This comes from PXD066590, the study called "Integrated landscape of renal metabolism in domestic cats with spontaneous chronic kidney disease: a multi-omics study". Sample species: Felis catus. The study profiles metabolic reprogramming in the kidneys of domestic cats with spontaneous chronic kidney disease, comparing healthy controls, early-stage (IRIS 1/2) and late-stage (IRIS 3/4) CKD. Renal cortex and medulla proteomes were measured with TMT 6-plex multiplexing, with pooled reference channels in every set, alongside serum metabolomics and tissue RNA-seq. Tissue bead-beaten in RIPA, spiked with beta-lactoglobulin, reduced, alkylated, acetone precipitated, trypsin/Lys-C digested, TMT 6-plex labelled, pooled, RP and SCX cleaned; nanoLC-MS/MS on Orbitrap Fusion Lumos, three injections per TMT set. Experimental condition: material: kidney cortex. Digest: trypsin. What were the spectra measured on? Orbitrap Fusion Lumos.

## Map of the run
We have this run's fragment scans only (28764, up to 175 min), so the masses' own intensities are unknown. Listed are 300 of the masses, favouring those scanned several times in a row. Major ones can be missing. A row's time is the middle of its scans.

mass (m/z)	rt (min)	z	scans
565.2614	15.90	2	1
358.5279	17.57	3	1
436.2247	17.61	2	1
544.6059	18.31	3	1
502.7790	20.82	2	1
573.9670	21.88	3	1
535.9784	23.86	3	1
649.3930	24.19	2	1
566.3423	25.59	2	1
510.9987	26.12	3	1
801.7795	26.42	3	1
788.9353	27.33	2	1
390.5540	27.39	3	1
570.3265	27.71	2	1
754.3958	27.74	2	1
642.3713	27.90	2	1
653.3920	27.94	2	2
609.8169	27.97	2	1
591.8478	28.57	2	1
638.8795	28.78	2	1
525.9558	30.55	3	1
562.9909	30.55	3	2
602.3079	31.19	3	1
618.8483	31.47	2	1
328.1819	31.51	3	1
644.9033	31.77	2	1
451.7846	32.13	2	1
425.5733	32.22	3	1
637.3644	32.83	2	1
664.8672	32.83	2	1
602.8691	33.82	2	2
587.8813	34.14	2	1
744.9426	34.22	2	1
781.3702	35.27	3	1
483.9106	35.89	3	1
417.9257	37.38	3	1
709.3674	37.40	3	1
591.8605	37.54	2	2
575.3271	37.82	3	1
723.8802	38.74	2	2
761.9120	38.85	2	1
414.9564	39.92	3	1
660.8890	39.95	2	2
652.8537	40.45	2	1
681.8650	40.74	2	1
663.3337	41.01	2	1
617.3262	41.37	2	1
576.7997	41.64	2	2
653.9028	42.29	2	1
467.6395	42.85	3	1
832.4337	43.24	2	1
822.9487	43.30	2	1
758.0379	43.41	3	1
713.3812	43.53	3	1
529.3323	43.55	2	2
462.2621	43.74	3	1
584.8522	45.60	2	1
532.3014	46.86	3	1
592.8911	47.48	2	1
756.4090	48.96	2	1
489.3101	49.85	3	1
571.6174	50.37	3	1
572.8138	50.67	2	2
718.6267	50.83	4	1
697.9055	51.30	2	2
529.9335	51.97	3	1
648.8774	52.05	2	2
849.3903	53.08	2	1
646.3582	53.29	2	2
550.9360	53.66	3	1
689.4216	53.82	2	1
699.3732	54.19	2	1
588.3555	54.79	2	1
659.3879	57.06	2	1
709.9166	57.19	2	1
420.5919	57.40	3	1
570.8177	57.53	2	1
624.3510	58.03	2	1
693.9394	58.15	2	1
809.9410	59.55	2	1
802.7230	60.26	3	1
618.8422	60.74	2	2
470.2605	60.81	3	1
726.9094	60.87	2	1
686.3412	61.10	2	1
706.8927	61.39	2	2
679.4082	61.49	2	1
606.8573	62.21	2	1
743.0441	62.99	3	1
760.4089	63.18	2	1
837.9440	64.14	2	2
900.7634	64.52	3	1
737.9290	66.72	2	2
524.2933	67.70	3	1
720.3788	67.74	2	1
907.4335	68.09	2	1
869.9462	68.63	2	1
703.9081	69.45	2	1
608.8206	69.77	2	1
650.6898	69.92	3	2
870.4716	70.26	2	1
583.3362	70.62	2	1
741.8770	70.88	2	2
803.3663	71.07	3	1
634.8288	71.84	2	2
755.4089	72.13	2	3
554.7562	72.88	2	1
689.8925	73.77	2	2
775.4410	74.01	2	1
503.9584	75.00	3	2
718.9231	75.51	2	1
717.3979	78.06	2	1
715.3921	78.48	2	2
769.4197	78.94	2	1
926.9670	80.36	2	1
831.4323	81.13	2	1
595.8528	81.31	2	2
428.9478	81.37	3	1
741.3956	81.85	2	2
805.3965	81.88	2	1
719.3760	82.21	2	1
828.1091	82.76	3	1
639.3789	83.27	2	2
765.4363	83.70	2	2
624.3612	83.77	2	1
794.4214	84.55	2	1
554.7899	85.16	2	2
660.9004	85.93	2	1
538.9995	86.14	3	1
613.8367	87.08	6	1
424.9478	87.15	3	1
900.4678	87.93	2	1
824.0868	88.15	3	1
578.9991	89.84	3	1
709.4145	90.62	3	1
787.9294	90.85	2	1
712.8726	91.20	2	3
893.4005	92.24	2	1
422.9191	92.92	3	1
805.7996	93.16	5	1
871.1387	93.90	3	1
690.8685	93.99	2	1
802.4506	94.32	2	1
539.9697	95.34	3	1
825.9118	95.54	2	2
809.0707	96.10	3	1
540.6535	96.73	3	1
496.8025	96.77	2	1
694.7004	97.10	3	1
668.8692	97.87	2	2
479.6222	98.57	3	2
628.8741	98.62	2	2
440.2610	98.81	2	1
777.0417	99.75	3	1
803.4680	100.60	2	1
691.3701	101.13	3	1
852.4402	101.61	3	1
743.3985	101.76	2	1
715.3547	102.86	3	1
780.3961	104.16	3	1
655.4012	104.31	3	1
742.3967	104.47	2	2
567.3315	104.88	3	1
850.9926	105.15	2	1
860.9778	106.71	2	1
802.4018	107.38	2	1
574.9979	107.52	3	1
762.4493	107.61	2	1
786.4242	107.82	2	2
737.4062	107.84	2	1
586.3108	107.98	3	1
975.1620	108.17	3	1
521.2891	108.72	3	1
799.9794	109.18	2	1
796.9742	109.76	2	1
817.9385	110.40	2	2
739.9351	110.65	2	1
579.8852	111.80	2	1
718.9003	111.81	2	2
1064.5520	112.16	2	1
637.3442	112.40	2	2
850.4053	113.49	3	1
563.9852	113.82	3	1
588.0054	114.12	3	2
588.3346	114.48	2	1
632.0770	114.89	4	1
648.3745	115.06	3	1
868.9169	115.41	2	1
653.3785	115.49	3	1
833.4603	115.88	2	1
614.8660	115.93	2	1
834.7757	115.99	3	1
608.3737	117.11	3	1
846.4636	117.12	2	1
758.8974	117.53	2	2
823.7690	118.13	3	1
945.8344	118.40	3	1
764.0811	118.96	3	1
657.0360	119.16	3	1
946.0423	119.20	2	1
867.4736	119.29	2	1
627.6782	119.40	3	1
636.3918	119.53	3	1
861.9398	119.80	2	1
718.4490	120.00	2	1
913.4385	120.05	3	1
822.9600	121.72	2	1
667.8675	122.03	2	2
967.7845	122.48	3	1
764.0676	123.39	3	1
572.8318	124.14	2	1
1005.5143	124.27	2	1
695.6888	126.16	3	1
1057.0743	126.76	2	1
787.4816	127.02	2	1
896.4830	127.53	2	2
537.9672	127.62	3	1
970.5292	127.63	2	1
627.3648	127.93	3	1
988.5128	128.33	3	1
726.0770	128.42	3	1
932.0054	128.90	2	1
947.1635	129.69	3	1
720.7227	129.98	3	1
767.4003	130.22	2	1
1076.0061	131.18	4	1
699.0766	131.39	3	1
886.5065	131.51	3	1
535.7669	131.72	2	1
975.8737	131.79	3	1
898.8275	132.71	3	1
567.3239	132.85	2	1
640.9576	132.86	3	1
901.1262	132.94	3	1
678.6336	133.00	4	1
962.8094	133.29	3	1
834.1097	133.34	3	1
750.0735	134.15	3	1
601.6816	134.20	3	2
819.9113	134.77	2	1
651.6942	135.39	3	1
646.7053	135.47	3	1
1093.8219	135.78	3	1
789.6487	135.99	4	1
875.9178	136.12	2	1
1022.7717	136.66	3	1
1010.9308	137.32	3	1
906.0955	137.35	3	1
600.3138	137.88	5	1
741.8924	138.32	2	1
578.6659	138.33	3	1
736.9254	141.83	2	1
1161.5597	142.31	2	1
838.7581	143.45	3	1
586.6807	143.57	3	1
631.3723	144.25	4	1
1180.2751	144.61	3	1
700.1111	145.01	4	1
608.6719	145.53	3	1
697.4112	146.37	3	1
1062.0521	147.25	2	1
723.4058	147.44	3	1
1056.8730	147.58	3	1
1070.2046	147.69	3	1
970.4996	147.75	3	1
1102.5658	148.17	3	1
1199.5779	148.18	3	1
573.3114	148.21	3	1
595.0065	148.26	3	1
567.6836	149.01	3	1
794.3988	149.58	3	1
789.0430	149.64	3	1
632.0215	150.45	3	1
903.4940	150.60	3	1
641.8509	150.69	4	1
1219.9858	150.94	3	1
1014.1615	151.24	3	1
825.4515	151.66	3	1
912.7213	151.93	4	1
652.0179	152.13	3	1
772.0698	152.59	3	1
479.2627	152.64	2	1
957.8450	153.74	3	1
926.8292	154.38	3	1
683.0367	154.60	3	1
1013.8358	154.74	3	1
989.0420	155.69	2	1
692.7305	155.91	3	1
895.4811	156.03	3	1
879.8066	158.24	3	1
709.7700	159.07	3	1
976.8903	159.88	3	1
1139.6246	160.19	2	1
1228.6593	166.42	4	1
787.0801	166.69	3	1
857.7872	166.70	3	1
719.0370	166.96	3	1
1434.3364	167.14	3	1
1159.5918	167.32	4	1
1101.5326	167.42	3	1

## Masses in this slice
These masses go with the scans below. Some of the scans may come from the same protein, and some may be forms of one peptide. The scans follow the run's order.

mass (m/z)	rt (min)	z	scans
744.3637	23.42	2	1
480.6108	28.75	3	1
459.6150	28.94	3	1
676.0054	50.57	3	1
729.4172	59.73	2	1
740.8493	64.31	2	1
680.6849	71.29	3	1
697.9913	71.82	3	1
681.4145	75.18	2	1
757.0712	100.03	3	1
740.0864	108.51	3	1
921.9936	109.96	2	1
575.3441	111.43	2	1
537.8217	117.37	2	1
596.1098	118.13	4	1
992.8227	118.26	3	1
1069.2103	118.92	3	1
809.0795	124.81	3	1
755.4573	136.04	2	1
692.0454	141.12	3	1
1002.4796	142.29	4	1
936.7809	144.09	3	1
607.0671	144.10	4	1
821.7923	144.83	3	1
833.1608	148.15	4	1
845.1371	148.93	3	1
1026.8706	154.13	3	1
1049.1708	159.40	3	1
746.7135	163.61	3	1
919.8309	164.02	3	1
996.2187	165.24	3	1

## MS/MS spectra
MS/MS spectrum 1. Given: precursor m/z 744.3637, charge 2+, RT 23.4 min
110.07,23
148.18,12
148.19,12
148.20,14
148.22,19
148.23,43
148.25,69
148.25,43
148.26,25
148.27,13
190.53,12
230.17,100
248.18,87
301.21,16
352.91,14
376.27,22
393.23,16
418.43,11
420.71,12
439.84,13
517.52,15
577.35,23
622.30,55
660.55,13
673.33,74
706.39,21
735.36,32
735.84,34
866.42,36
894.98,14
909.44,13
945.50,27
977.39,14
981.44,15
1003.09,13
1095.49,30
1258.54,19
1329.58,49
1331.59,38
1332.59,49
Ranking:
1. (tmt)-YNDC(cam)EGGSK(tmt): secure
Matched peaks: y1 at 376.27 | y4 at 577.35 | y5 at 706.39 | y6 at 866.42 | y7 at 981.44 | y8 at 1095.49 | b1 at 393.23 | b3 at 622.30 | precursor-H2O^2+ at 735.36 | precursor-NH3^2+ at 735.84 | tag ion at 230.17

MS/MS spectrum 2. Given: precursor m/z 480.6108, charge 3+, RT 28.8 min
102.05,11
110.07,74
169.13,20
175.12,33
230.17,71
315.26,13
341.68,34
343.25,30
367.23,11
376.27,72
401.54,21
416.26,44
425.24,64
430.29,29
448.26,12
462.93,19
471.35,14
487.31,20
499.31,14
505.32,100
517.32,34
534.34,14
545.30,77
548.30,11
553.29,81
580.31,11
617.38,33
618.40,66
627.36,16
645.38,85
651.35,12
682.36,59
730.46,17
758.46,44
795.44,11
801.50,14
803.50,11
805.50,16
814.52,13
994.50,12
Ranking:
1. (tmt)-SLSQIHEAAVR: secure
Matched peaks: y1 at 175.12 | y4 at 416.26 | y5 at 545.30 | y6 at 682.36 | y6^2+ at 341.68 | y7 at 795.44 | b2 at 430.29 | b3 at 517.32 | b4 at 645.38 | b5 at 758.46 | b6^2+ at 448.26 | b8^2+ at 548.30 | b3-H2O at 499.31 | b4-H2O at 627.36 | a4 at 617.38 | a5 at 730.46 | E immonium at 102.05 | H immonium at 110.07 | tag ion at 230.17

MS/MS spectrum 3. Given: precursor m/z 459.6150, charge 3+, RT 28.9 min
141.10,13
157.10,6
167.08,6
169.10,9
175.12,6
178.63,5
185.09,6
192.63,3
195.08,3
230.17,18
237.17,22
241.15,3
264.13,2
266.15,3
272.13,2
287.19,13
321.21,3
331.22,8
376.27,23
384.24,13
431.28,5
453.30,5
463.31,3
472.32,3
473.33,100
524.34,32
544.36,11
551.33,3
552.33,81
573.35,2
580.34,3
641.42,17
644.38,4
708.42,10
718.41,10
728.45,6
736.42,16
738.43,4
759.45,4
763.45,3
Ranking:
1. (tmt)-GPPAPSPAPK(tmt): secure
Matched peaks: y1 at 376.27 | y2 at 473.33 | y2^2+ at 237.17 | y3 at 544.36 | y4 at 641.42 | y4^2+ at 321.21 | y5 at 728.45 | b1 at 287.19 | b2 at 384.24 | b4 at 552.33 | b6 at 736.42 | b6-H2O at 718.41 | a3 at 453.30 | a4 at 524.34 | a6 at 708.42 | int. PA-CO at 141.10 | int. PS-CO at 157.10 | int. PS-H2O at 167.08 | int. PA at 169.10 | int. PS at 185.09 | int. PPA at 266.15 | tag ion at 230.17

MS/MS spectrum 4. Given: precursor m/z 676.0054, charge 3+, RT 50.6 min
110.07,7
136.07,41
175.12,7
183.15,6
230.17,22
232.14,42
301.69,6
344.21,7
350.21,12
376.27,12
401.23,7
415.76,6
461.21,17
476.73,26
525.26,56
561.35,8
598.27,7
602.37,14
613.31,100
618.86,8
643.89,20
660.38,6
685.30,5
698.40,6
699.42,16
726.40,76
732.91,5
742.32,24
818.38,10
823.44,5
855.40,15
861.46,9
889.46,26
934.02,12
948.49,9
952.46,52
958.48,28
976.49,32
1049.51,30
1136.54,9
Ranking:
1. (tmt)-NGPDIYSPPLGSHGGN(deam)GR via the M+1 peak: favoured
Matched peaks: y1 at 175.12 | y2 at 232.14 | y5 at 461.21 | y6 at 598.27 | y7 at 685.30 | y8 at 742.32 | y9 at 855.40 | y10 at 952.46 | y10^2+ at 476.73 | y11 at 1049.51 | y11^2+ at 525.26 | y12 at 1136.54 | b1 at 344.21 | b2 at 401.23 | b4 at 613.31 | b5 at 726.40 | b6 at 889.46 | b7 at 976.49 | b7-H2O at 958.48 | a5 at 698.40 | a6 at 861.46 | a7 at 948.49 | H immonium at 110.07 | Y immonium at 136.07 | tag ion at 230.17

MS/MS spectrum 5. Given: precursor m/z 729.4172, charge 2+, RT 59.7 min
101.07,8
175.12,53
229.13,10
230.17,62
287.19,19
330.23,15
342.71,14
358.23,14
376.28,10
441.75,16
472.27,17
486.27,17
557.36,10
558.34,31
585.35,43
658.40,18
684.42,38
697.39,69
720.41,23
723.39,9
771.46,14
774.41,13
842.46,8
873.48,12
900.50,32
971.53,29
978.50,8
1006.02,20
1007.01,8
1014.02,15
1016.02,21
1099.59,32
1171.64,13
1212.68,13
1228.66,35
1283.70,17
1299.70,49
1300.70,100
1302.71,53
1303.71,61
Ranking:
1. (tmt)-GAGGLVSEAQLAR: secure
Matched peaks: y1 at 175.12 | y5 at 558.34 | y7 at 774.41 | y8 at 873.48 | y12 at 1171.64 | b1 at 287.19 | b2 at 358.23 | b4 at 472.27 | b5 at 585.35 | b6 at 684.42 | b7 at 771.46 | b8 at 900.50 | b9 at 971.53 | b10 at 1099.59 | b11 at 1212.68 | y2-NH3 at 229.13 | a2 at 330.23 | a5 at 557.36 | precursor-H2O^2+ at 720.41 | Q immonium at 101.07 | tag ion at 230.17

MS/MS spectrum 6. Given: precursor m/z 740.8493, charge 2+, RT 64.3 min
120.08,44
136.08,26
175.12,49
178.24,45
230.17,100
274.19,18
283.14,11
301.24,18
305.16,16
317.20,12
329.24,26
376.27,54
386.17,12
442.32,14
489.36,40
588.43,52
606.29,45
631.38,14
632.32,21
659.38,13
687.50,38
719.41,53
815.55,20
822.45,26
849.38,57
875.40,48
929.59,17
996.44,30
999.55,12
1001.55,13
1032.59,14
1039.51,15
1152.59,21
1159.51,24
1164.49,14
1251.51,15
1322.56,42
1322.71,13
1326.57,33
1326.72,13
Ranking:
1. (tmt)-SSSDNEFYFR: secure
Matched peaks: y1 at 175.12 | y4 at 632.32 | y6 at 875.40 | y9 at 1164.49 | b1 at 317.20 | b4 at 606.29 | b6 at 849.38 | b7 at 996.44 | b8 at 1159.51 | y2-NH3 at 305.16 | F immonium at 120.08 | Y immonium at 136.08 | tag ion at 230.17

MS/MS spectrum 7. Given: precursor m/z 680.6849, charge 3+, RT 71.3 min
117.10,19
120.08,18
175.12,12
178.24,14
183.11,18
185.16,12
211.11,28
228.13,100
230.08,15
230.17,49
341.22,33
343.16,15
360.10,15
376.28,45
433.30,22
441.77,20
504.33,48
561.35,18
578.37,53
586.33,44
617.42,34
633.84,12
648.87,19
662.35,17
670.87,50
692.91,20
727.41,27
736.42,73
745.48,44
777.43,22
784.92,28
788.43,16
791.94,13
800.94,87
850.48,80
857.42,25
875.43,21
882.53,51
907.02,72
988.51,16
Ranking:
1. LNDEDLGQC(cam)LHQIQK(tmt): secure
Matched peaks: y1 at 376.28 | y2 at 504.33 | y3 at 617.42 | y4 at 745.48 | y5 at 882.53 | y5^2+ at 441.77 | y9^2+ at 670.87 | y10^2+ at 727.41 | y11^2+ at 784.92 | b2 at 228.13 | b3 at 343.16 | y8-NH3^2+ at 633.84 | y9-NH3^2+ at 662.35 | b2-NH3 at 211.11 | int. DED at 360.10 | tag ion at 230.17

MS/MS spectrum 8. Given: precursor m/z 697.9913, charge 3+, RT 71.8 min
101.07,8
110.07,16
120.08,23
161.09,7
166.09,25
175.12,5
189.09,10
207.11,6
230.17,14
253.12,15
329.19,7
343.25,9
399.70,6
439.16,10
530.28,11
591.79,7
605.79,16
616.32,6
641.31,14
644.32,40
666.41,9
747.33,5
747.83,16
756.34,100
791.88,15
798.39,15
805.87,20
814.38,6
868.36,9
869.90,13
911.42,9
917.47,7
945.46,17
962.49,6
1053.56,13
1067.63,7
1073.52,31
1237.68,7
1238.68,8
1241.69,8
Ranking:
1. (tmt)-GENNPGFQHADDVQTSF: secure
Matched peaks: y1 at 166.09 | y2 at 253.12 | b3 at 530.28 | b4 at 644.32 | b6 at 798.39 | b7 at 945.46 | b8 at 1073.52 | b9^2+ at 605.79 | b10^2+ at 641.31 | b12^2+ at 756.34 | b13^2+ at 805.87 | b14^2+ at 869.90 | b12-H2O^2+ at 747.33 | b12-NH3^2+ at 747.83 | b15-H2O^2+ at 911.42 | a4 at 616.32 | a7 at 917.47 | int. TS-CO at 161.09 | int. TS at 189.09 | int. HADD at 439.16 | Q immonium at 101.07 | H immonium at 110.07 | F immonium at 120.08 | tag ion at 230.17

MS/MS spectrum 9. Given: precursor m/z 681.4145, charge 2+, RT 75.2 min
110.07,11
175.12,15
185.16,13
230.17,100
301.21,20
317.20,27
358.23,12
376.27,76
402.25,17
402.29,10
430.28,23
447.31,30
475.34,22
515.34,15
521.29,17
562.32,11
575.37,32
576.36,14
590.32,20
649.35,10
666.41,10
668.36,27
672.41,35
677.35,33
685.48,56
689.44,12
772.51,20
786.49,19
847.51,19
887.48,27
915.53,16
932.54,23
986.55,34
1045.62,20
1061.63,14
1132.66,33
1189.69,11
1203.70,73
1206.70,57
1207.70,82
Ranking:
1. (tmt)-SLC(cam)SPLVK(tmt): secure
Matched peaks: y1 at 376.27 | y2 at 475.34 | y4 at 685.48 | y5 at 772.51 | y6 at 932.54 | y7 at 1045.62 | b1 at 317.20 | b2 at 430.28 | b3 at 590.32 | b4 at 677.35 | b6 at 887.48 | b7 at 986.55 | a2 at 402.29 | a3 at 562.32 | a4 at 649.35 | precursor-H2O^2+ at 672.41 | tag ion at 230.17

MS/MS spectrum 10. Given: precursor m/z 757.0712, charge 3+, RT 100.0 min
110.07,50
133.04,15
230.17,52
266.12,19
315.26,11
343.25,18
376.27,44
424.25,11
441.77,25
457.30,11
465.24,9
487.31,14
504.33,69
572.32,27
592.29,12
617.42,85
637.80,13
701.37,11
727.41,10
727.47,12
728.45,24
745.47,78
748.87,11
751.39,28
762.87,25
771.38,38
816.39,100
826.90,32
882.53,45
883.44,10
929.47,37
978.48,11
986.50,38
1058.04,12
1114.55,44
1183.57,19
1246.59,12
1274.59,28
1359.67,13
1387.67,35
Against scan 7, the neutral mass is about 229.16 Da heavier. Recurring here: scan 7's y1, y2, y3, y4, y5, y5^2+ and y10^2+. Shifted by that mass: that scan's b2 to 457.30, b3 to 572.32.
Ranking:
1. (tmt)-LNDEDLGQC(cam)LHQIQK(tmt): secure
Matched peaks: y1 at 376.27 | y2 at 504.33 | y3 at 617.42 | y4 at 745.47 | y5 at 882.53 | y5^2+ at 441.77 | y10^2+ at 727.41 | b1 at 343.25 | b2 at 457.30 | b3 at 572.32 | b4 at 701.37 | b5 at 816.39 | b6 at 929.47 | b7 at 986.50 | b8 at 1114.55 | b9 at 1274.59 | b10 at 1387.67 | b11^2+ at 762.87 | b12^2+ at 826.90 | b13^2+ at 883.44 | y2-NH3 at 487.31 | y4-H2O at 727.47 | y4-NH3 at 728.45 | a1 at 315.26 | a9 at 1246.59 | a10 at 1359.67 | precursor-NH3^3+ at 751.39 | int. HQ at 266.12 | H immonium at 110.07 | C(cam) immonium at 133.04 | tag ion at 230.17

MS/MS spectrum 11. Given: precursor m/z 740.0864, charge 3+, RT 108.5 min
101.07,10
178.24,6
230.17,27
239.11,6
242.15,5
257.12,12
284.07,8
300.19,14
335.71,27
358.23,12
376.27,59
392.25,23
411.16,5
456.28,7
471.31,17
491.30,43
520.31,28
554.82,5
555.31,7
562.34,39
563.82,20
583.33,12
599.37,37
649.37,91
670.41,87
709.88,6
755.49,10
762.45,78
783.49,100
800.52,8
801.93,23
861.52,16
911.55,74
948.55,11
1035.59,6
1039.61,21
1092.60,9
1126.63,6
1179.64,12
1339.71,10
Ranking:
1. (tmt)-QLQALQQSGSSVLSADK(tmt): secure
Matched peaks: y1 at 376.27 | y2 at 491.30 | y3 at 562.34 | y4 at 649.37 | y5 at 762.45 | y6 at 861.52 | y7 at 948.55 | y8 at 1035.59 | y9 at 1092.60 | y10 at 1179.64 | b1 at 358.23 | b2 at 471.31 | b3 at 599.37 | b4 at 670.41 | b5 at 783.49 | b6 at 911.55 | b7 at 1039.61 | b8 at 1126.63 | y14-NH3^2+ at 801.93 | b11-H2O at 1339.71 | a5 at 755.49 | int. LQ at 242.15 | int. QQ at 257.12 | int. SVL at 300.19 | Q immonium at 101.07 | tag ion at 230.17

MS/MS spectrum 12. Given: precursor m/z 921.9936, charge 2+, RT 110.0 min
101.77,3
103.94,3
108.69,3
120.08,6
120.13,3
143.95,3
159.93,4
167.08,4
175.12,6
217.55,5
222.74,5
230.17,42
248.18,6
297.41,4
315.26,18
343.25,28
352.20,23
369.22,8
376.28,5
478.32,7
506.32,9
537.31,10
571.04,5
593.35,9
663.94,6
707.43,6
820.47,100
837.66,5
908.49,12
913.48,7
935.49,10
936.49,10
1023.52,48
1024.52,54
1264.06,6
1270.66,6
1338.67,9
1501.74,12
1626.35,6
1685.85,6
Ranking:
1. (tmt)-IYSLSDDPSVPAPPR: secure
Matched peaks: y1 at 175.12 | y3 at 369.22 | y5 at 537.31 | y8 at 820.47 | y9 at 935.49 | b1 at 343.25 | b2 at 506.32 | b3 at 593.35 | b6 at 908.49 | b7 at 1023.52 | y3-NH3 at 352.20 | a1 at 315.26 | a2 at 478.32 | precursor-NH3^2+ at 913.48 | tag ion at 230.17 | b7 isotope at 1024.52

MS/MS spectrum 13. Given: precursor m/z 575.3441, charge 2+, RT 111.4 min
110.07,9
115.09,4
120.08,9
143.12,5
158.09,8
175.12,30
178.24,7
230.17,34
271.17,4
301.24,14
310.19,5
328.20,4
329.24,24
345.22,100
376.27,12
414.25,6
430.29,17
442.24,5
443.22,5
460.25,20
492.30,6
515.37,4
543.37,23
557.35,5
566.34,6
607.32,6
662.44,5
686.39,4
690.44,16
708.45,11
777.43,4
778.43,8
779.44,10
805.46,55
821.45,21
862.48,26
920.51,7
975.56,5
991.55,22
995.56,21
Ranking:
1. (tmt)-VTIFN(deam)GIR: secure
Matched peaks: y1 at 175.12 | y3 at 345.22 | y4 at 460.25 | y5 at 607.32 | y7 at 821.45 | b1 at 329.24 | b2 at 430.29 | b3 at 543.37 | b4 at 690.44 | b5 at 805.46 | b6 at 862.48 | b7 at 975.56 | y1-NH3 at 158.09 | y2-NH3 at 271.17 | y3-NH3 at 328.20 | y4-H2O at 442.24 | y4-NH3 at 443.22 | a1 at 301.24 | a3 at 515.37 | a4 at 662.44 | precursor-H2O^2+ at 566.34 | F immonium at 120.08 | tag ion at 230.17

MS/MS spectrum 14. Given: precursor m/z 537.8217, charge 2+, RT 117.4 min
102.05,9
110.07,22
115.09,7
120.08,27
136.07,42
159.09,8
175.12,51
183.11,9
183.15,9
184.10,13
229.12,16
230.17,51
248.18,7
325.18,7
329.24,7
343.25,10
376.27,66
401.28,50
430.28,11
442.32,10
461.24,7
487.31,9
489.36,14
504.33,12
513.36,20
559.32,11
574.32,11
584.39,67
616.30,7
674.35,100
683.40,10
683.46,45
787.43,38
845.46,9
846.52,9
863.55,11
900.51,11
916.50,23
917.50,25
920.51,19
Ranking:
1. (tmt)-SLEDLLR: outside chance
2. (tmt)-SLEDLIR: outside chance
Leucine and isoleucine cannot be told apart here.
Matched peaks (best match): y1 at 175.12 | y3 at 401.28 | b2 at 430.28 | b3 at 559.32 | b4 at 674.35 | b5 at 787.43 | b6 at 900.51 | E immonium at 102.05 | tag ion at 230.17

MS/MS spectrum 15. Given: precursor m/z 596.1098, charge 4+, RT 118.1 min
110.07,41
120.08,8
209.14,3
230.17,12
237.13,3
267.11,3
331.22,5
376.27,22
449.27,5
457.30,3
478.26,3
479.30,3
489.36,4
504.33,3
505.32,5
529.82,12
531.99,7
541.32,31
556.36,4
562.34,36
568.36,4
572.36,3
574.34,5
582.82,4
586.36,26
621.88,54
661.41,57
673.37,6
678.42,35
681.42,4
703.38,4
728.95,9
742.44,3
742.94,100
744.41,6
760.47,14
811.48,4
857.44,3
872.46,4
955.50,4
Ranking:
1. (tmt)-SK(tmt)PWTLALEHVVGEK(tmt): secure
Matched peaks: y1 at 376.27 | y2 at 505.32 | y3 at 562.34 | y4 at 661.41 | y5 at 760.47 | y6^2+ at 449.27 | b4^2+ at 479.30 | b5^2+ at 529.82 | b6^2+ at 586.36 | b7^2+ at 621.88 | b8^2+ at 678.42 | b9^2+ at 742.94 | b10^2+ at 811.48 | b10^3+ at 541.32 | b11^3+ at 574.34 | int. HV-CO at 209.14 | int. HV at 237.13 | int. EH at 267.11 | H immonium at 110.07 | tag ion at 230.17

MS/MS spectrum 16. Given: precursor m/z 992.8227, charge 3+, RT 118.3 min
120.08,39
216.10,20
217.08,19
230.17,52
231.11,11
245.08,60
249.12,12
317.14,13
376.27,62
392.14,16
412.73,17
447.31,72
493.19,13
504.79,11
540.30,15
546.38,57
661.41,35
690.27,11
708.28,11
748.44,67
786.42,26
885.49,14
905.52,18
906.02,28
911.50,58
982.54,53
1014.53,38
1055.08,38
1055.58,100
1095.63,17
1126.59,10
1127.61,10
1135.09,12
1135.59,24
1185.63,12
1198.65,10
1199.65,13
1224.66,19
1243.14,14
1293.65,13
Ranking:
1. DEFTNTC(cam)PSDK(tmt)EVEIAYSDVAK(tmt): secure
Matched peaks: y1 at 376.27 | y2 at 447.31 | y3 at 546.38 | y4 at 661.41 | y5 at 748.44 | y6 at 911.50 | y7 at 982.54 | y8 at 1095.63 | y9 at 1224.66 | y12^2+ at 905.52 | y15^2+ at 1055.08 | y16^2+ at 1135.09 | b2 at 245.08 | b3 at 392.14 | b4 at 493.19 | b6 at 708.28 | y16-NH3^2+ at 1126.59 | b6-H2O at 690.27 | a2 at 217.08 | int. TN at 216.10 | int. FT-H2O at 231.11 | int. FT at 249.12 | int. TNT at 317.14 | int. PSDK(tmt)E at 786.42 | int. PSDK(tmt)EV at 885.49 | F immonium at 120.08 | tag ion at 230.17 | y12^2+ isotope at 906.02 | y16^2+ isotope at 1135.59

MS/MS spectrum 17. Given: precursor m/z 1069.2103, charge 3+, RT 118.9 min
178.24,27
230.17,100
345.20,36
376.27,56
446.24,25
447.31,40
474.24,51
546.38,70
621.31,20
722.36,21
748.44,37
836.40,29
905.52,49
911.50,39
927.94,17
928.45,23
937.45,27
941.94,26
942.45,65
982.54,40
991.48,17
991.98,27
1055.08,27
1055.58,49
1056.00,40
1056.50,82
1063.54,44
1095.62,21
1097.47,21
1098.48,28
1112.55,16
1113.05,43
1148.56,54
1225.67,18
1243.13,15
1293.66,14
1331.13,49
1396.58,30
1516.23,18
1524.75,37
Compared with scan 16, the neutral mass is about 229.16 Da heavier. The peaks in common include that scan's y2, y3, y5, y6, y7, y8, y12^2+ and y15^2+. Moved by the same mass: scan 16's b2 to 474.24, b3 to 621.31, b4 to 722.36, b6 to 937.45.
Ranking:
1. (tmt)-DEFTNTC(cam)PSDK(tmt)EVEIAYSDVAK(tmt): secure
Matched peaks: y1 at 376.27 | y2 at 447.31 | y3 at 546.38 | y5 at 748.44 | y6 at 911.50 | y7 at 982.54 | y8 at 1095.62 | y12^2+ at 905.52 | y15^2+ at 1055.08 | b1 at 345.20 | b2 at 474.24 | b3 at 621.31 | b4 at 722.36 | b5 at 836.40 | b6 at 937.45 | b7 at 1097.47 | b10 at 1396.58 | b12^2+ at 941.94 | b13^2+ at 991.48 | b14^2+ at 1056.00 | b15^2+ at 1112.55 | a2 at 446.24 | precursor-NH3^3+ at 1063.54 | tag ion at 230.17 | b13^2+ isotope at 991.98 | y15^2+ isotope at 1055.58 | b14^2+ isotope at 1056.50 | b7 isotope at 1098.48

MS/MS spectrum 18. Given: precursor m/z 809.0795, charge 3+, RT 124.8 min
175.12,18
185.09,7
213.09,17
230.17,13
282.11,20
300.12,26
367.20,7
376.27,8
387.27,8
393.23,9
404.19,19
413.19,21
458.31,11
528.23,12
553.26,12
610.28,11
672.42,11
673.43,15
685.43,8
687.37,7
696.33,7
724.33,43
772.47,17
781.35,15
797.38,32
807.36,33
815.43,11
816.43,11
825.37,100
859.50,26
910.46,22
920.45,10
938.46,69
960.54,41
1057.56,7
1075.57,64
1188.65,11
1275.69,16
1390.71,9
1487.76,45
Ranking:
1. (tmt)-YC(cam)GNTIPDSIDTSSNIALVR: secure
Matched peaks: y1 at 175.12 | y3 at 387.27 | y4 at 458.31 | y6 at 685.43 | y7 at 772.47 | y8 at 859.50 | y9 at 960.54 | y10 at 1075.57 | y11 at 1188.65 | y12 at 1275.69 | y13 at 1390.71 | y14 at 1487.76 | b1 at 393.23 | b2 at 553.26 | b3 at 610.28 | b4 at 724.33 | b5 at 825.37 | b6 at 938.46 | y10-H2O at 1057.56 | b5-H2O at 807.36 | b6-H2O at 920.45 | a4 at 696.33 | a5 at 797.38 | a6 at 910.46 | int. PD-CO at 185.09 | int. PD at 213.09 | int. PDS-H2O at 282.11 | int. PDS at 300.12 | int. PDSID at 528.23 | tag ion at 230.17

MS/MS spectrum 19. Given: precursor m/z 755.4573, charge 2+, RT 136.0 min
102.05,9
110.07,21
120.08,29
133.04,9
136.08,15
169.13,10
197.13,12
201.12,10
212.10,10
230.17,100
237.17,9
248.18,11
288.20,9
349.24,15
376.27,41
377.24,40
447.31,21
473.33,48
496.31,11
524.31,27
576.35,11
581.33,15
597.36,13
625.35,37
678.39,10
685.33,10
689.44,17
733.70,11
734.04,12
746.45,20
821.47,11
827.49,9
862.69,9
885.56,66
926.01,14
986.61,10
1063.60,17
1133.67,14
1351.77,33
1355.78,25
Ranking:
1. (tmt)-FFTPVLEAK(tmt): secure
Matched peaks: y1 at 376.27 | y2 at 447.31 | y3 at 576.35 | y4 at 689.44 | y6 at 885.56 | y7 at 986.61 | y8 at 1133.67 | b1 at 377.24 | b2 at 524.31 | b3 at 625.35 | b5 at 821.47 | b7 at 1063.60 | a1 at 349.24 | a2 at 496.31 | a3 at 597.36 | precursor-H2O^2+ at 746.45 | int. PV-CO at 169.13 | int. PV at 197.13 | E immonium at 102.05 | F immonium at 120.08 | tag ion at 230.17

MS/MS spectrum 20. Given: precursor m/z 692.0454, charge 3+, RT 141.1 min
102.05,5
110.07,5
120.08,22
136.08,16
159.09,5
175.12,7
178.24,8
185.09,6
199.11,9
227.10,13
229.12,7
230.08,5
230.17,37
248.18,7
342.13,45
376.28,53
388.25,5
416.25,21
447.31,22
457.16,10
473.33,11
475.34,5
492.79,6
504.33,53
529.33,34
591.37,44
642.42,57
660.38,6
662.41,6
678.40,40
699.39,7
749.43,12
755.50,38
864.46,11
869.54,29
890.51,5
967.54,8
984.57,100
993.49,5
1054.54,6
Ranking:
1. (tmt)-WLLLNDPEDASSGAK(tmt): secure
Matched peaks: y1 at 376.28 | y2 at 447.31 | y3 at 504.33 | y4 at 591.37 | y5 at 678.40 | y6 at 749.43 | y7 at 864.46 | b1 at 416.25 | b2 at 529.33 | b3 at 642.42 | b4 at 755.50 | b5 at 869.54 | b6 at 984.57 | y5-H2O at 660.38 | b6-NH3 at 967.54 | a1 at 388.25 | int. PE-CO at 199.11 | int. PE at 227.10 | int. ND at 230.08 | int. DPE at 342.13 | int. DPED at 457.16 | E immonium at 102.05 | W immonium at 159.09 | tag ion at 230.17

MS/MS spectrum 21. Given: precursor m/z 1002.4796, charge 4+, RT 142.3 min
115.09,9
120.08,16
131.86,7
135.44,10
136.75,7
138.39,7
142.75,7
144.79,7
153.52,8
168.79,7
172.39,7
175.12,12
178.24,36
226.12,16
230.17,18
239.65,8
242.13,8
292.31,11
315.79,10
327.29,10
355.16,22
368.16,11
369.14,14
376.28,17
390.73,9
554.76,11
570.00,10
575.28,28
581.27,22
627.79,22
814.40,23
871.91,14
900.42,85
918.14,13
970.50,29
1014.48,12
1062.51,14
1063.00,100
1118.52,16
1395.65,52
Ranking:
1. (tmt)-AC(cam)NPNNPQEC(cam)LLLEPGLDDIMENSK(tmt)DYNER: probable
Matched peaks: y1 at 175.12 | y4 at 581.27 | y11^2+ at 814.40 | y12^2+ at 871.91 | y15^2+ at 1014.48 | y16^2+ at 1063.00 | b3 at 575.28 | b6 at 900.42 | y17-H2O^2+ at 1118.52 | int. PQ at 226.12 | int. PQE at 355.16 | tag ion at 230.17

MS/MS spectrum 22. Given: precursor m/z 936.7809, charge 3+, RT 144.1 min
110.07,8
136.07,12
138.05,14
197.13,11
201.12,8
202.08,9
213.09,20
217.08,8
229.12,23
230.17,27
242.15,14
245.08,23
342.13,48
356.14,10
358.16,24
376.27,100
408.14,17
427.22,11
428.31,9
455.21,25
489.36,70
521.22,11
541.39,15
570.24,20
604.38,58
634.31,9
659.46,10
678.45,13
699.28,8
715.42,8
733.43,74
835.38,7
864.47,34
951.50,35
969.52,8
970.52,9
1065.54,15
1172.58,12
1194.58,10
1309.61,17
Ranking:
1. LDEYLNSPLPDEIDENSMEDIK(tmt): secure
Matched peaks: y1 at 376.27 | y2 at 489.36 | y3 at 604.38 | y4 at 733.43 | y5 at 864.47 | y6 at 951.50 | y7 at 1065.54 | y8 at 1194.58 | y9 at 1309.61 | b2 at 229.12 | b3 at 358.16 | b4 at 521.22 | b5 at 634.31 | b7 at 835.38 | y4-H2O at 715.42 | a2 at 201.12 | int. NS at 202.08 | int. PD at 213.09 | int. DE-CO at 217.08 | int. DE at 245.08 | int. PDE at 342.13 | int. DEY at 408.14 | int. LPDE at 455.21 | int. PDEID at 570.24 | int. PDEIDE at 699.28 | Y immonium at 136.07 | tag ion at 230.17

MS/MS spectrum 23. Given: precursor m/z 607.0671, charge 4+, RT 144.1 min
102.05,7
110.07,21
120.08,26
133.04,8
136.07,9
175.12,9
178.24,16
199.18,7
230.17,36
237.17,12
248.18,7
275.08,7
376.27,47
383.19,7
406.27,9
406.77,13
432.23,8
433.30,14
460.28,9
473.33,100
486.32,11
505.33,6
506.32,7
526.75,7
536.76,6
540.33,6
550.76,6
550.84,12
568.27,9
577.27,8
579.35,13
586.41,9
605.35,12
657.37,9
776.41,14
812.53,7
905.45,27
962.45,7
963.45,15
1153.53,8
Ranking:
1. (tmt)-FLDGNEM(ox)TLADC(cam)NLLPK(tmt): probable
Matched peaks: y1 at 376.27 | y2 at 473.33 | y2^2+ at 237.17 | y3 at 586.41 | b3 at 605.35 | b5 at 776.41 | b6 at 905.45 | b8 at 1153.53 | int. C(cam)N at 275.08 | E immonium at 102.05 | F immonium at 120.08 | C(cam) immonium at 133.04 | tag ion at 230.17

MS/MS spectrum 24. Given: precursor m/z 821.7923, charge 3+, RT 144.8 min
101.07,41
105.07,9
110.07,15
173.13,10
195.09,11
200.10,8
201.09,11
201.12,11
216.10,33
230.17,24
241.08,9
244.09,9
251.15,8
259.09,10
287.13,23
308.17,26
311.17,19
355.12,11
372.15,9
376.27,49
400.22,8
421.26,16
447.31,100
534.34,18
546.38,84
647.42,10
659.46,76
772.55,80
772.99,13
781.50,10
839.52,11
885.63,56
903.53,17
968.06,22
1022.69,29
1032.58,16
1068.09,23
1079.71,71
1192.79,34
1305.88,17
Ranking: none found

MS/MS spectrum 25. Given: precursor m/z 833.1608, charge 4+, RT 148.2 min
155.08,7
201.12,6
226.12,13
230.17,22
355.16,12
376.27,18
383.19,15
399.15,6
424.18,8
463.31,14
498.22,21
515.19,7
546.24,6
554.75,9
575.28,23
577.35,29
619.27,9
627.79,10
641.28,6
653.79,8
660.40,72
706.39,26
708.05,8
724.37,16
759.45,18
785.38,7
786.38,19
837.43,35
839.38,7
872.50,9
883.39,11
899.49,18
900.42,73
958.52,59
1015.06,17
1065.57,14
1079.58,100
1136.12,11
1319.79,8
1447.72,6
Against scan 21, this peptide measures about 677.28 Da lighter. Shared peaks include that scan's b3 and b6. Shifted by that mass, divided by the ion's charge: that scan's y16^2+ to 724.37 (y11^2+ here).
Ranking:
1. (tmt)-AC(cam)NPNNPQEC(cam)LLLEPGLDDIMENSK(tmt): probable
Matched peaks: y1 at 376.27 | y2 at 463.31 | y3 at 577.35 | y4 at 706.39 | y5 at 837.43 | y11 at 1447.72 | y11^2+ at 724.37 | y15^2+ at 958.52 | b3 at 575.28 | b5 at 786.38 | b6 at 900.42 | b6-NH3 at 883.39 | int. PG at 155.08 | int. PQ at 226.12 | int. PQE at 355.16 | int. PGLD at 383.19 | int. PGLDD at 498.22 | int. PQEC(cam) at 515.19 | tag ion at 230.17

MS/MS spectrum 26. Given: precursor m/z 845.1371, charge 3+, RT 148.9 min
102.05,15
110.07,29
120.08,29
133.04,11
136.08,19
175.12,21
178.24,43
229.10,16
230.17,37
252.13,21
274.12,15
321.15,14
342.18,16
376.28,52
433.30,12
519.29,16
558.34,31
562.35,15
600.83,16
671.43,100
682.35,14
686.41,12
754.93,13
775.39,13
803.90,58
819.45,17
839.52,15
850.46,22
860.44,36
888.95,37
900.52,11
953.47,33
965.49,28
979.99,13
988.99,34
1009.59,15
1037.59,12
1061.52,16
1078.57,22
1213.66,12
Ranking:
1. (tmt)-ASAVLPATC(cam)IQLLDSSNWK(tmt) via the M+1 peak: secure
Matched peaks: y1 at 376.28 | y2 at 562.35 | y5 at 850.46 | y6 at 965.49 | y7 at 1078.57 | b4 at 558.34 | b5 at 671.43 | b7 at 839.52 | C(cam) immonium at 133.04 | tag ion at 230.17

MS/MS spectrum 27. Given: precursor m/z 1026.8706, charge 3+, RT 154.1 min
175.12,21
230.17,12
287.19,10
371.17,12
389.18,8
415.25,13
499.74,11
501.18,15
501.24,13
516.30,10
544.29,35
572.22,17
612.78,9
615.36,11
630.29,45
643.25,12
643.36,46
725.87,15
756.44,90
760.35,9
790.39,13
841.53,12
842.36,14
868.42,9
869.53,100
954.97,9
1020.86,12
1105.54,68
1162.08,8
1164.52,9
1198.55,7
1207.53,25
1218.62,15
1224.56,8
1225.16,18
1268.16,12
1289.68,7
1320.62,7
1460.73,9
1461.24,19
Ranking:
1. (tmt)-GQEVLIPGFSIEELLPERPDEYYR: secure
Matched peaks: y1 at 175.12 | y3 at 501.24 | y4 at 630.29 | y6 at 842.36 | y7^2+ at 499.74 | y9 at 1224.56 | y9^2+ at 612.78 | y11^2+ at 725.87 | y12^2+ at 790.39 | y15^2+ at 954.97 | y18^2+ at 1105.54 | y19^2+ at 1162.08 | y20^2+ at 1218.62 | y21^2+ at 1268.16 | b1 at 287.19 | b2 at 415.25 | b3 at 544.29 | b4 at 643.36 | b5 at 756.44 | b6 at 869.53 | b20^2+ at 1225.16 | b21^2+ at 1289.68 | y9-NH3 at 1207.53 | y10-NH3 at 1320.62 | a3 at 516.30 | a4 at 615.36 | a6 at 841.53 | precursor-H2O^3+ at 1020.86 | int. PGFS at 389.18 | tag ion at 230.17

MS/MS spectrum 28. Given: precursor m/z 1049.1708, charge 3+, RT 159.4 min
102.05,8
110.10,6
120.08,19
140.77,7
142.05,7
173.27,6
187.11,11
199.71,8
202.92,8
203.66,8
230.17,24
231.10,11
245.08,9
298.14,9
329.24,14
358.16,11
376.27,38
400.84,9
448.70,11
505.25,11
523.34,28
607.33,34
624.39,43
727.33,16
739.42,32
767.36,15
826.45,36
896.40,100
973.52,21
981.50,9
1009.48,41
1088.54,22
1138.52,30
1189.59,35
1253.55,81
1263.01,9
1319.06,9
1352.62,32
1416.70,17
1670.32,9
Ranking:
1. (tmt)-VYDC(cam)ELEDVTEFGGLTDFSDTFK(tmt): secure
Matched peaks: y1 at 376.27 | y2 at 523.34 | y3 at 624.39 | y4 at 739.42 | y5 at 826.45 | y6 at 973.52 | y7 at 1088.54 | y8 at 1189.59 | b1 at 329.24 | b3 at 607.33 | b4 at 767.36 | b5 at 896.40 | b6 at 1009.48 | b7 at 1138.52 | b8 at 1253.55 | b9 at 1352.62 | int. TE at 231.10 | int. ED at 245.08 | int. LED at 358.16 | E immonium at 102.05 | F immonium at 120.08 | tag ion at 230.17

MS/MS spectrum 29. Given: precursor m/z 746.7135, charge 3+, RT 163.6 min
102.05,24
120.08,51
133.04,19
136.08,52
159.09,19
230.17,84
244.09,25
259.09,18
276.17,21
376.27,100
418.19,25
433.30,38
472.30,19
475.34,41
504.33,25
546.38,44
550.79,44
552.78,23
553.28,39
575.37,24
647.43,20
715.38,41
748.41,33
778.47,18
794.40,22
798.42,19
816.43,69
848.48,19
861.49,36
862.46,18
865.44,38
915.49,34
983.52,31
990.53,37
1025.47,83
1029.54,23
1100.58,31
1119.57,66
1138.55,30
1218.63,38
Ranking:
1. (tmt)-QIEDTVNAIC(cam)AFLEETR: secure
Matched peaks: y2 at 276.17 | y6 at 794.40 | y7 at 865.44 | y8 at 1025.47 | y9 at 1138.55 | b4 at 715.38 | b5 at 816.43 | b6 at 915.49 | b7 at 1029.54 | b8 at 1100.58 | b5-H2O at 798.42 | E immonium at 102.05 | F immonium at 120.08 | C(cam) immonium at 133.04 | tag ion at 230.17

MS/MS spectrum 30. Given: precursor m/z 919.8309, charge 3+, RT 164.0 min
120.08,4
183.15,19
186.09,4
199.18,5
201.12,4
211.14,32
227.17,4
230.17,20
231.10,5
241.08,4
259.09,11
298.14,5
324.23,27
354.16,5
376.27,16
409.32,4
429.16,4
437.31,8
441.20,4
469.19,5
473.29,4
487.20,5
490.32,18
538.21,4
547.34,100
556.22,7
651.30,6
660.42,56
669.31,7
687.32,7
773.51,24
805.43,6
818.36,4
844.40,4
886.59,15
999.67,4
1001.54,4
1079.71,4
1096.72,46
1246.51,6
Ranking:
1. EELDSLMTDETIANVPILILGNK(tmt): secure
Matched peaks: y1 at 376.27 | y2 at 490.32 | y3 at 547.34 | y4 at 660.42 | y5 at 773.51 | y6 at 886.59 | y7 at 999.67 | y8 at 1096.72 | b2 at 259.09 | b4 at 487.20 | b6 at 687.32 | b7 at 818.36 | y2-NH3 at 473.29 | y8-NH3 at 1079.71 | b2-H2O at 241.08 | b3-H2O at 354.16 | b4-H2O at 469.19 | b5-H2O at 556.22 | b6-H2O at 669.31 | b11-H2O at 1246.51 | a2 at 231.10 | int. PI-CO at 183.15 | int. AN at 186.09 | int. IL-CO at 199.18 | int. SL at 201.12 | int. PI at 211.14 | int. IL at 227.17 | int. PIL at 324.23 | int. PILI at 437.31 | tag ion at 230.17

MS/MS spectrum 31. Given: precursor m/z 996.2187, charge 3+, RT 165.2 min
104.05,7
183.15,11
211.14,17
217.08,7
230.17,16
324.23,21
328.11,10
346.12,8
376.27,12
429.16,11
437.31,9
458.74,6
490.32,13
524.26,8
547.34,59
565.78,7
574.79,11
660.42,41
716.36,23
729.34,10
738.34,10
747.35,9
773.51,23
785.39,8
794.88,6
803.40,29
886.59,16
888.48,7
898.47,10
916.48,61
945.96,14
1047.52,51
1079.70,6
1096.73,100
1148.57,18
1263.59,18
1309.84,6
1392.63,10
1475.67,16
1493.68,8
Against scan 30, this peptide measures about 229.16 Da heavier. The peaks in common include that scan's y1, y2, y3, y4, y5, y6 and y8. Shifted by that mass: scan 30's b4 to 716.36, b6 to 916.48, b7 to 1047.52.
Ranking:
1. (tmt)-EELDSLMTDETIANVPILILGNK(tmt): secure
Matched peaks: y1 at 376.27 | y2 at 490.32 | y3 at 547.34 | y4 at 660.42 | y5 at 773.51 | y6 at 886.59 | y8 at 1096.73 | y10 at 1309.84 | b4 at 716.36 | b5 at 803.40 | b6 at 916.48 | b7 at 1047.52 | b8 at 1148.57 | b9 at 1263.59 | b10 at 1392.63 | b11 at 1493.68 | y8-NH3 at 1079.70 | b5-H2O at 785.39 | b6-H2O at 898.47 | b11-H2O at 1475.67 | a6 at 888.48 | int. PI-CO at 183.15 | int. PI at 211.14 | int. TD at 217.08 | int. PIL at 324.23 | int. TDE-H2O at 328.11 | int. TDE at 346.12 | int. PILI at 437.31 | M immonium at 104.05 | tag ion at 230.17

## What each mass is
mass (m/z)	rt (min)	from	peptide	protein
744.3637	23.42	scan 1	(tmt)-YNDC(cam)EGGSK(tmt)	CUBN
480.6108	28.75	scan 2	(tmt)-SLSQIHEAAVR	MYOF
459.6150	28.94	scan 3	(tmt)-GPPAPSPAPK(tmt)	ZYX
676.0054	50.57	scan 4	(tmt)-NGPDIYSPPLGSHGGN(deam)GR via the M+1 peak (uncertain)	CUBN, if the peptide is right
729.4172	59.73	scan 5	(tmt)-GAGGLVSEAQLAR	MYOF
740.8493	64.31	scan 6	(tmt)-SSSDNEFYFR	RHBG
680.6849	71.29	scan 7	LNDEDLGQC(cam)LHQIQK(tmt)	CUBN
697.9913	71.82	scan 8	(tmt)-GENNPGFQHADDVQTSF	ACE2
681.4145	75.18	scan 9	(tmt)-SLC(cam)SPLVK(tmt)	MYOF
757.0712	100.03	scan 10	(tmt)-LNDEDLGQC(cam)LHQIQK(tmt)	CUBN
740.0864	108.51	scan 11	(tmt)-QLQALQQSGSSVLSADK(tmt)	ACE2
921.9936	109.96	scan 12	(tmt)-IYSLSDDPSVPAPPR	MYOF
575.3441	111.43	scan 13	(tmt)-VTIFN(deam)GIR	CUBN
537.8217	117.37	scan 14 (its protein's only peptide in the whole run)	(tmt)-SLEDLLR (only a guess)	TBCK, if the peptide is right (rests on one peptide)
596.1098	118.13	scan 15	(tmt)-SK(tmt)PWTLALEHVVGEK(tmt)	ACE2
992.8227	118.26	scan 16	DEFTNTC(cam)PSDK(tmt)EVEIAYSDVAK(tmt)	CLIC4
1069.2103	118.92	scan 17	(tmt)-DEFTNTC(cam)PSDK(tmt)EVEIAYSDVAK(tmt)	CLIC4
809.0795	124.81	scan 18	(tmt)-YC(cam)GNTIPDSIDTSSNIALVR	CUBN
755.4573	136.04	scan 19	(tmt)-FFTPVLEAK(tmt)	RHBG
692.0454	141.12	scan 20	(tmt)-WLLLNDPEDASSGAK(tmt)	MYOF
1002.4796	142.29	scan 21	(tmt)-AC(cam)NPNNPQEC(cam)LLLEPGLDDIMENSK(tmt)DYNER	ACE2
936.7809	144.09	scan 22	LDEYLNSPLPDEIDENSMEDIK(tmt)	CLIC4
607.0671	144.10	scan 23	(tmt)-FLDGNEM(ox)TLADC(cam)NLLPK(tmt)	CLIC4
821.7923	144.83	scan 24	not assigned	-
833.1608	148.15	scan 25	(tmt)-AC(cam)NPNNPQEC(cam)LLLEPGLDDIMENSK(tmt)	ACE2
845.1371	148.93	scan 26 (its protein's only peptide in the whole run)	(tmt)-ASAVLPATC(cam)IQLLDSSNWK(tmt) via the M+1 peak	CKAP5 (rests on one peptide)
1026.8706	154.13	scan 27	(tmt)-GQEVLIPGFSIEELLPERPDEYYR	CA12
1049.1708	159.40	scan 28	(tmt)-VYDC(cam)ELEDVTEFGGLTDFSDTFK(tmt)	MYOF
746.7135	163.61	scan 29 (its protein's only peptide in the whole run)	(tmt)-QIEDTVNAIC(cam)AFLEETR	OAS2 (rests on one peptide)
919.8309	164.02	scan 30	EELDSLMTDETIANVPILILGNK(tmt)	SAR1B
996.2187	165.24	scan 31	(tmt)-EELDSLMTDETIANVPILILGNK(tmt)	SAR1B

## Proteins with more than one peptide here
- Scans 1, 7, 10, 13 and 18: 4 peptides of Cubilin (CUBN, A0ABI7YTC7). These scans cover residues 70-84, 211-219, 2407-2426 and 2507-2514 of its 3620 residues. Scan 4 may belong here too.
- Scans 2, 5, 9, 12, 20 and 28: 6 peptides of C2 domain-containing protein (MYOF, A0ABI7XJ63). These scans cover residues 168-180, 299-313, 729-739, 1230-1237, 1499-1521 and 1545-1559 of its 2080 residues.
- Scans 6 and 19: 2 peptides of Ammonium transporter Rh type B (RHBG, A0ABI7XDF3). These scans cover residues 51-60 and 410-418 of its 544 residues.
- Scans 8, 11, 15, 21 and 25: 5 peptides of Angiotensin-converting enzyme 2 (ACE2, Q56H28). These scans cover residues 96-112, 132-161, 563-577 and 789-805 of its 805 residues.
- Scans 16, 17, 22 and 23: 3 peptides of Chloride intracellular channel protein (CLIC4, A0ABI8AD37). These scans cover residues 151-172, 178-194 and 228-249 of its 253 residues.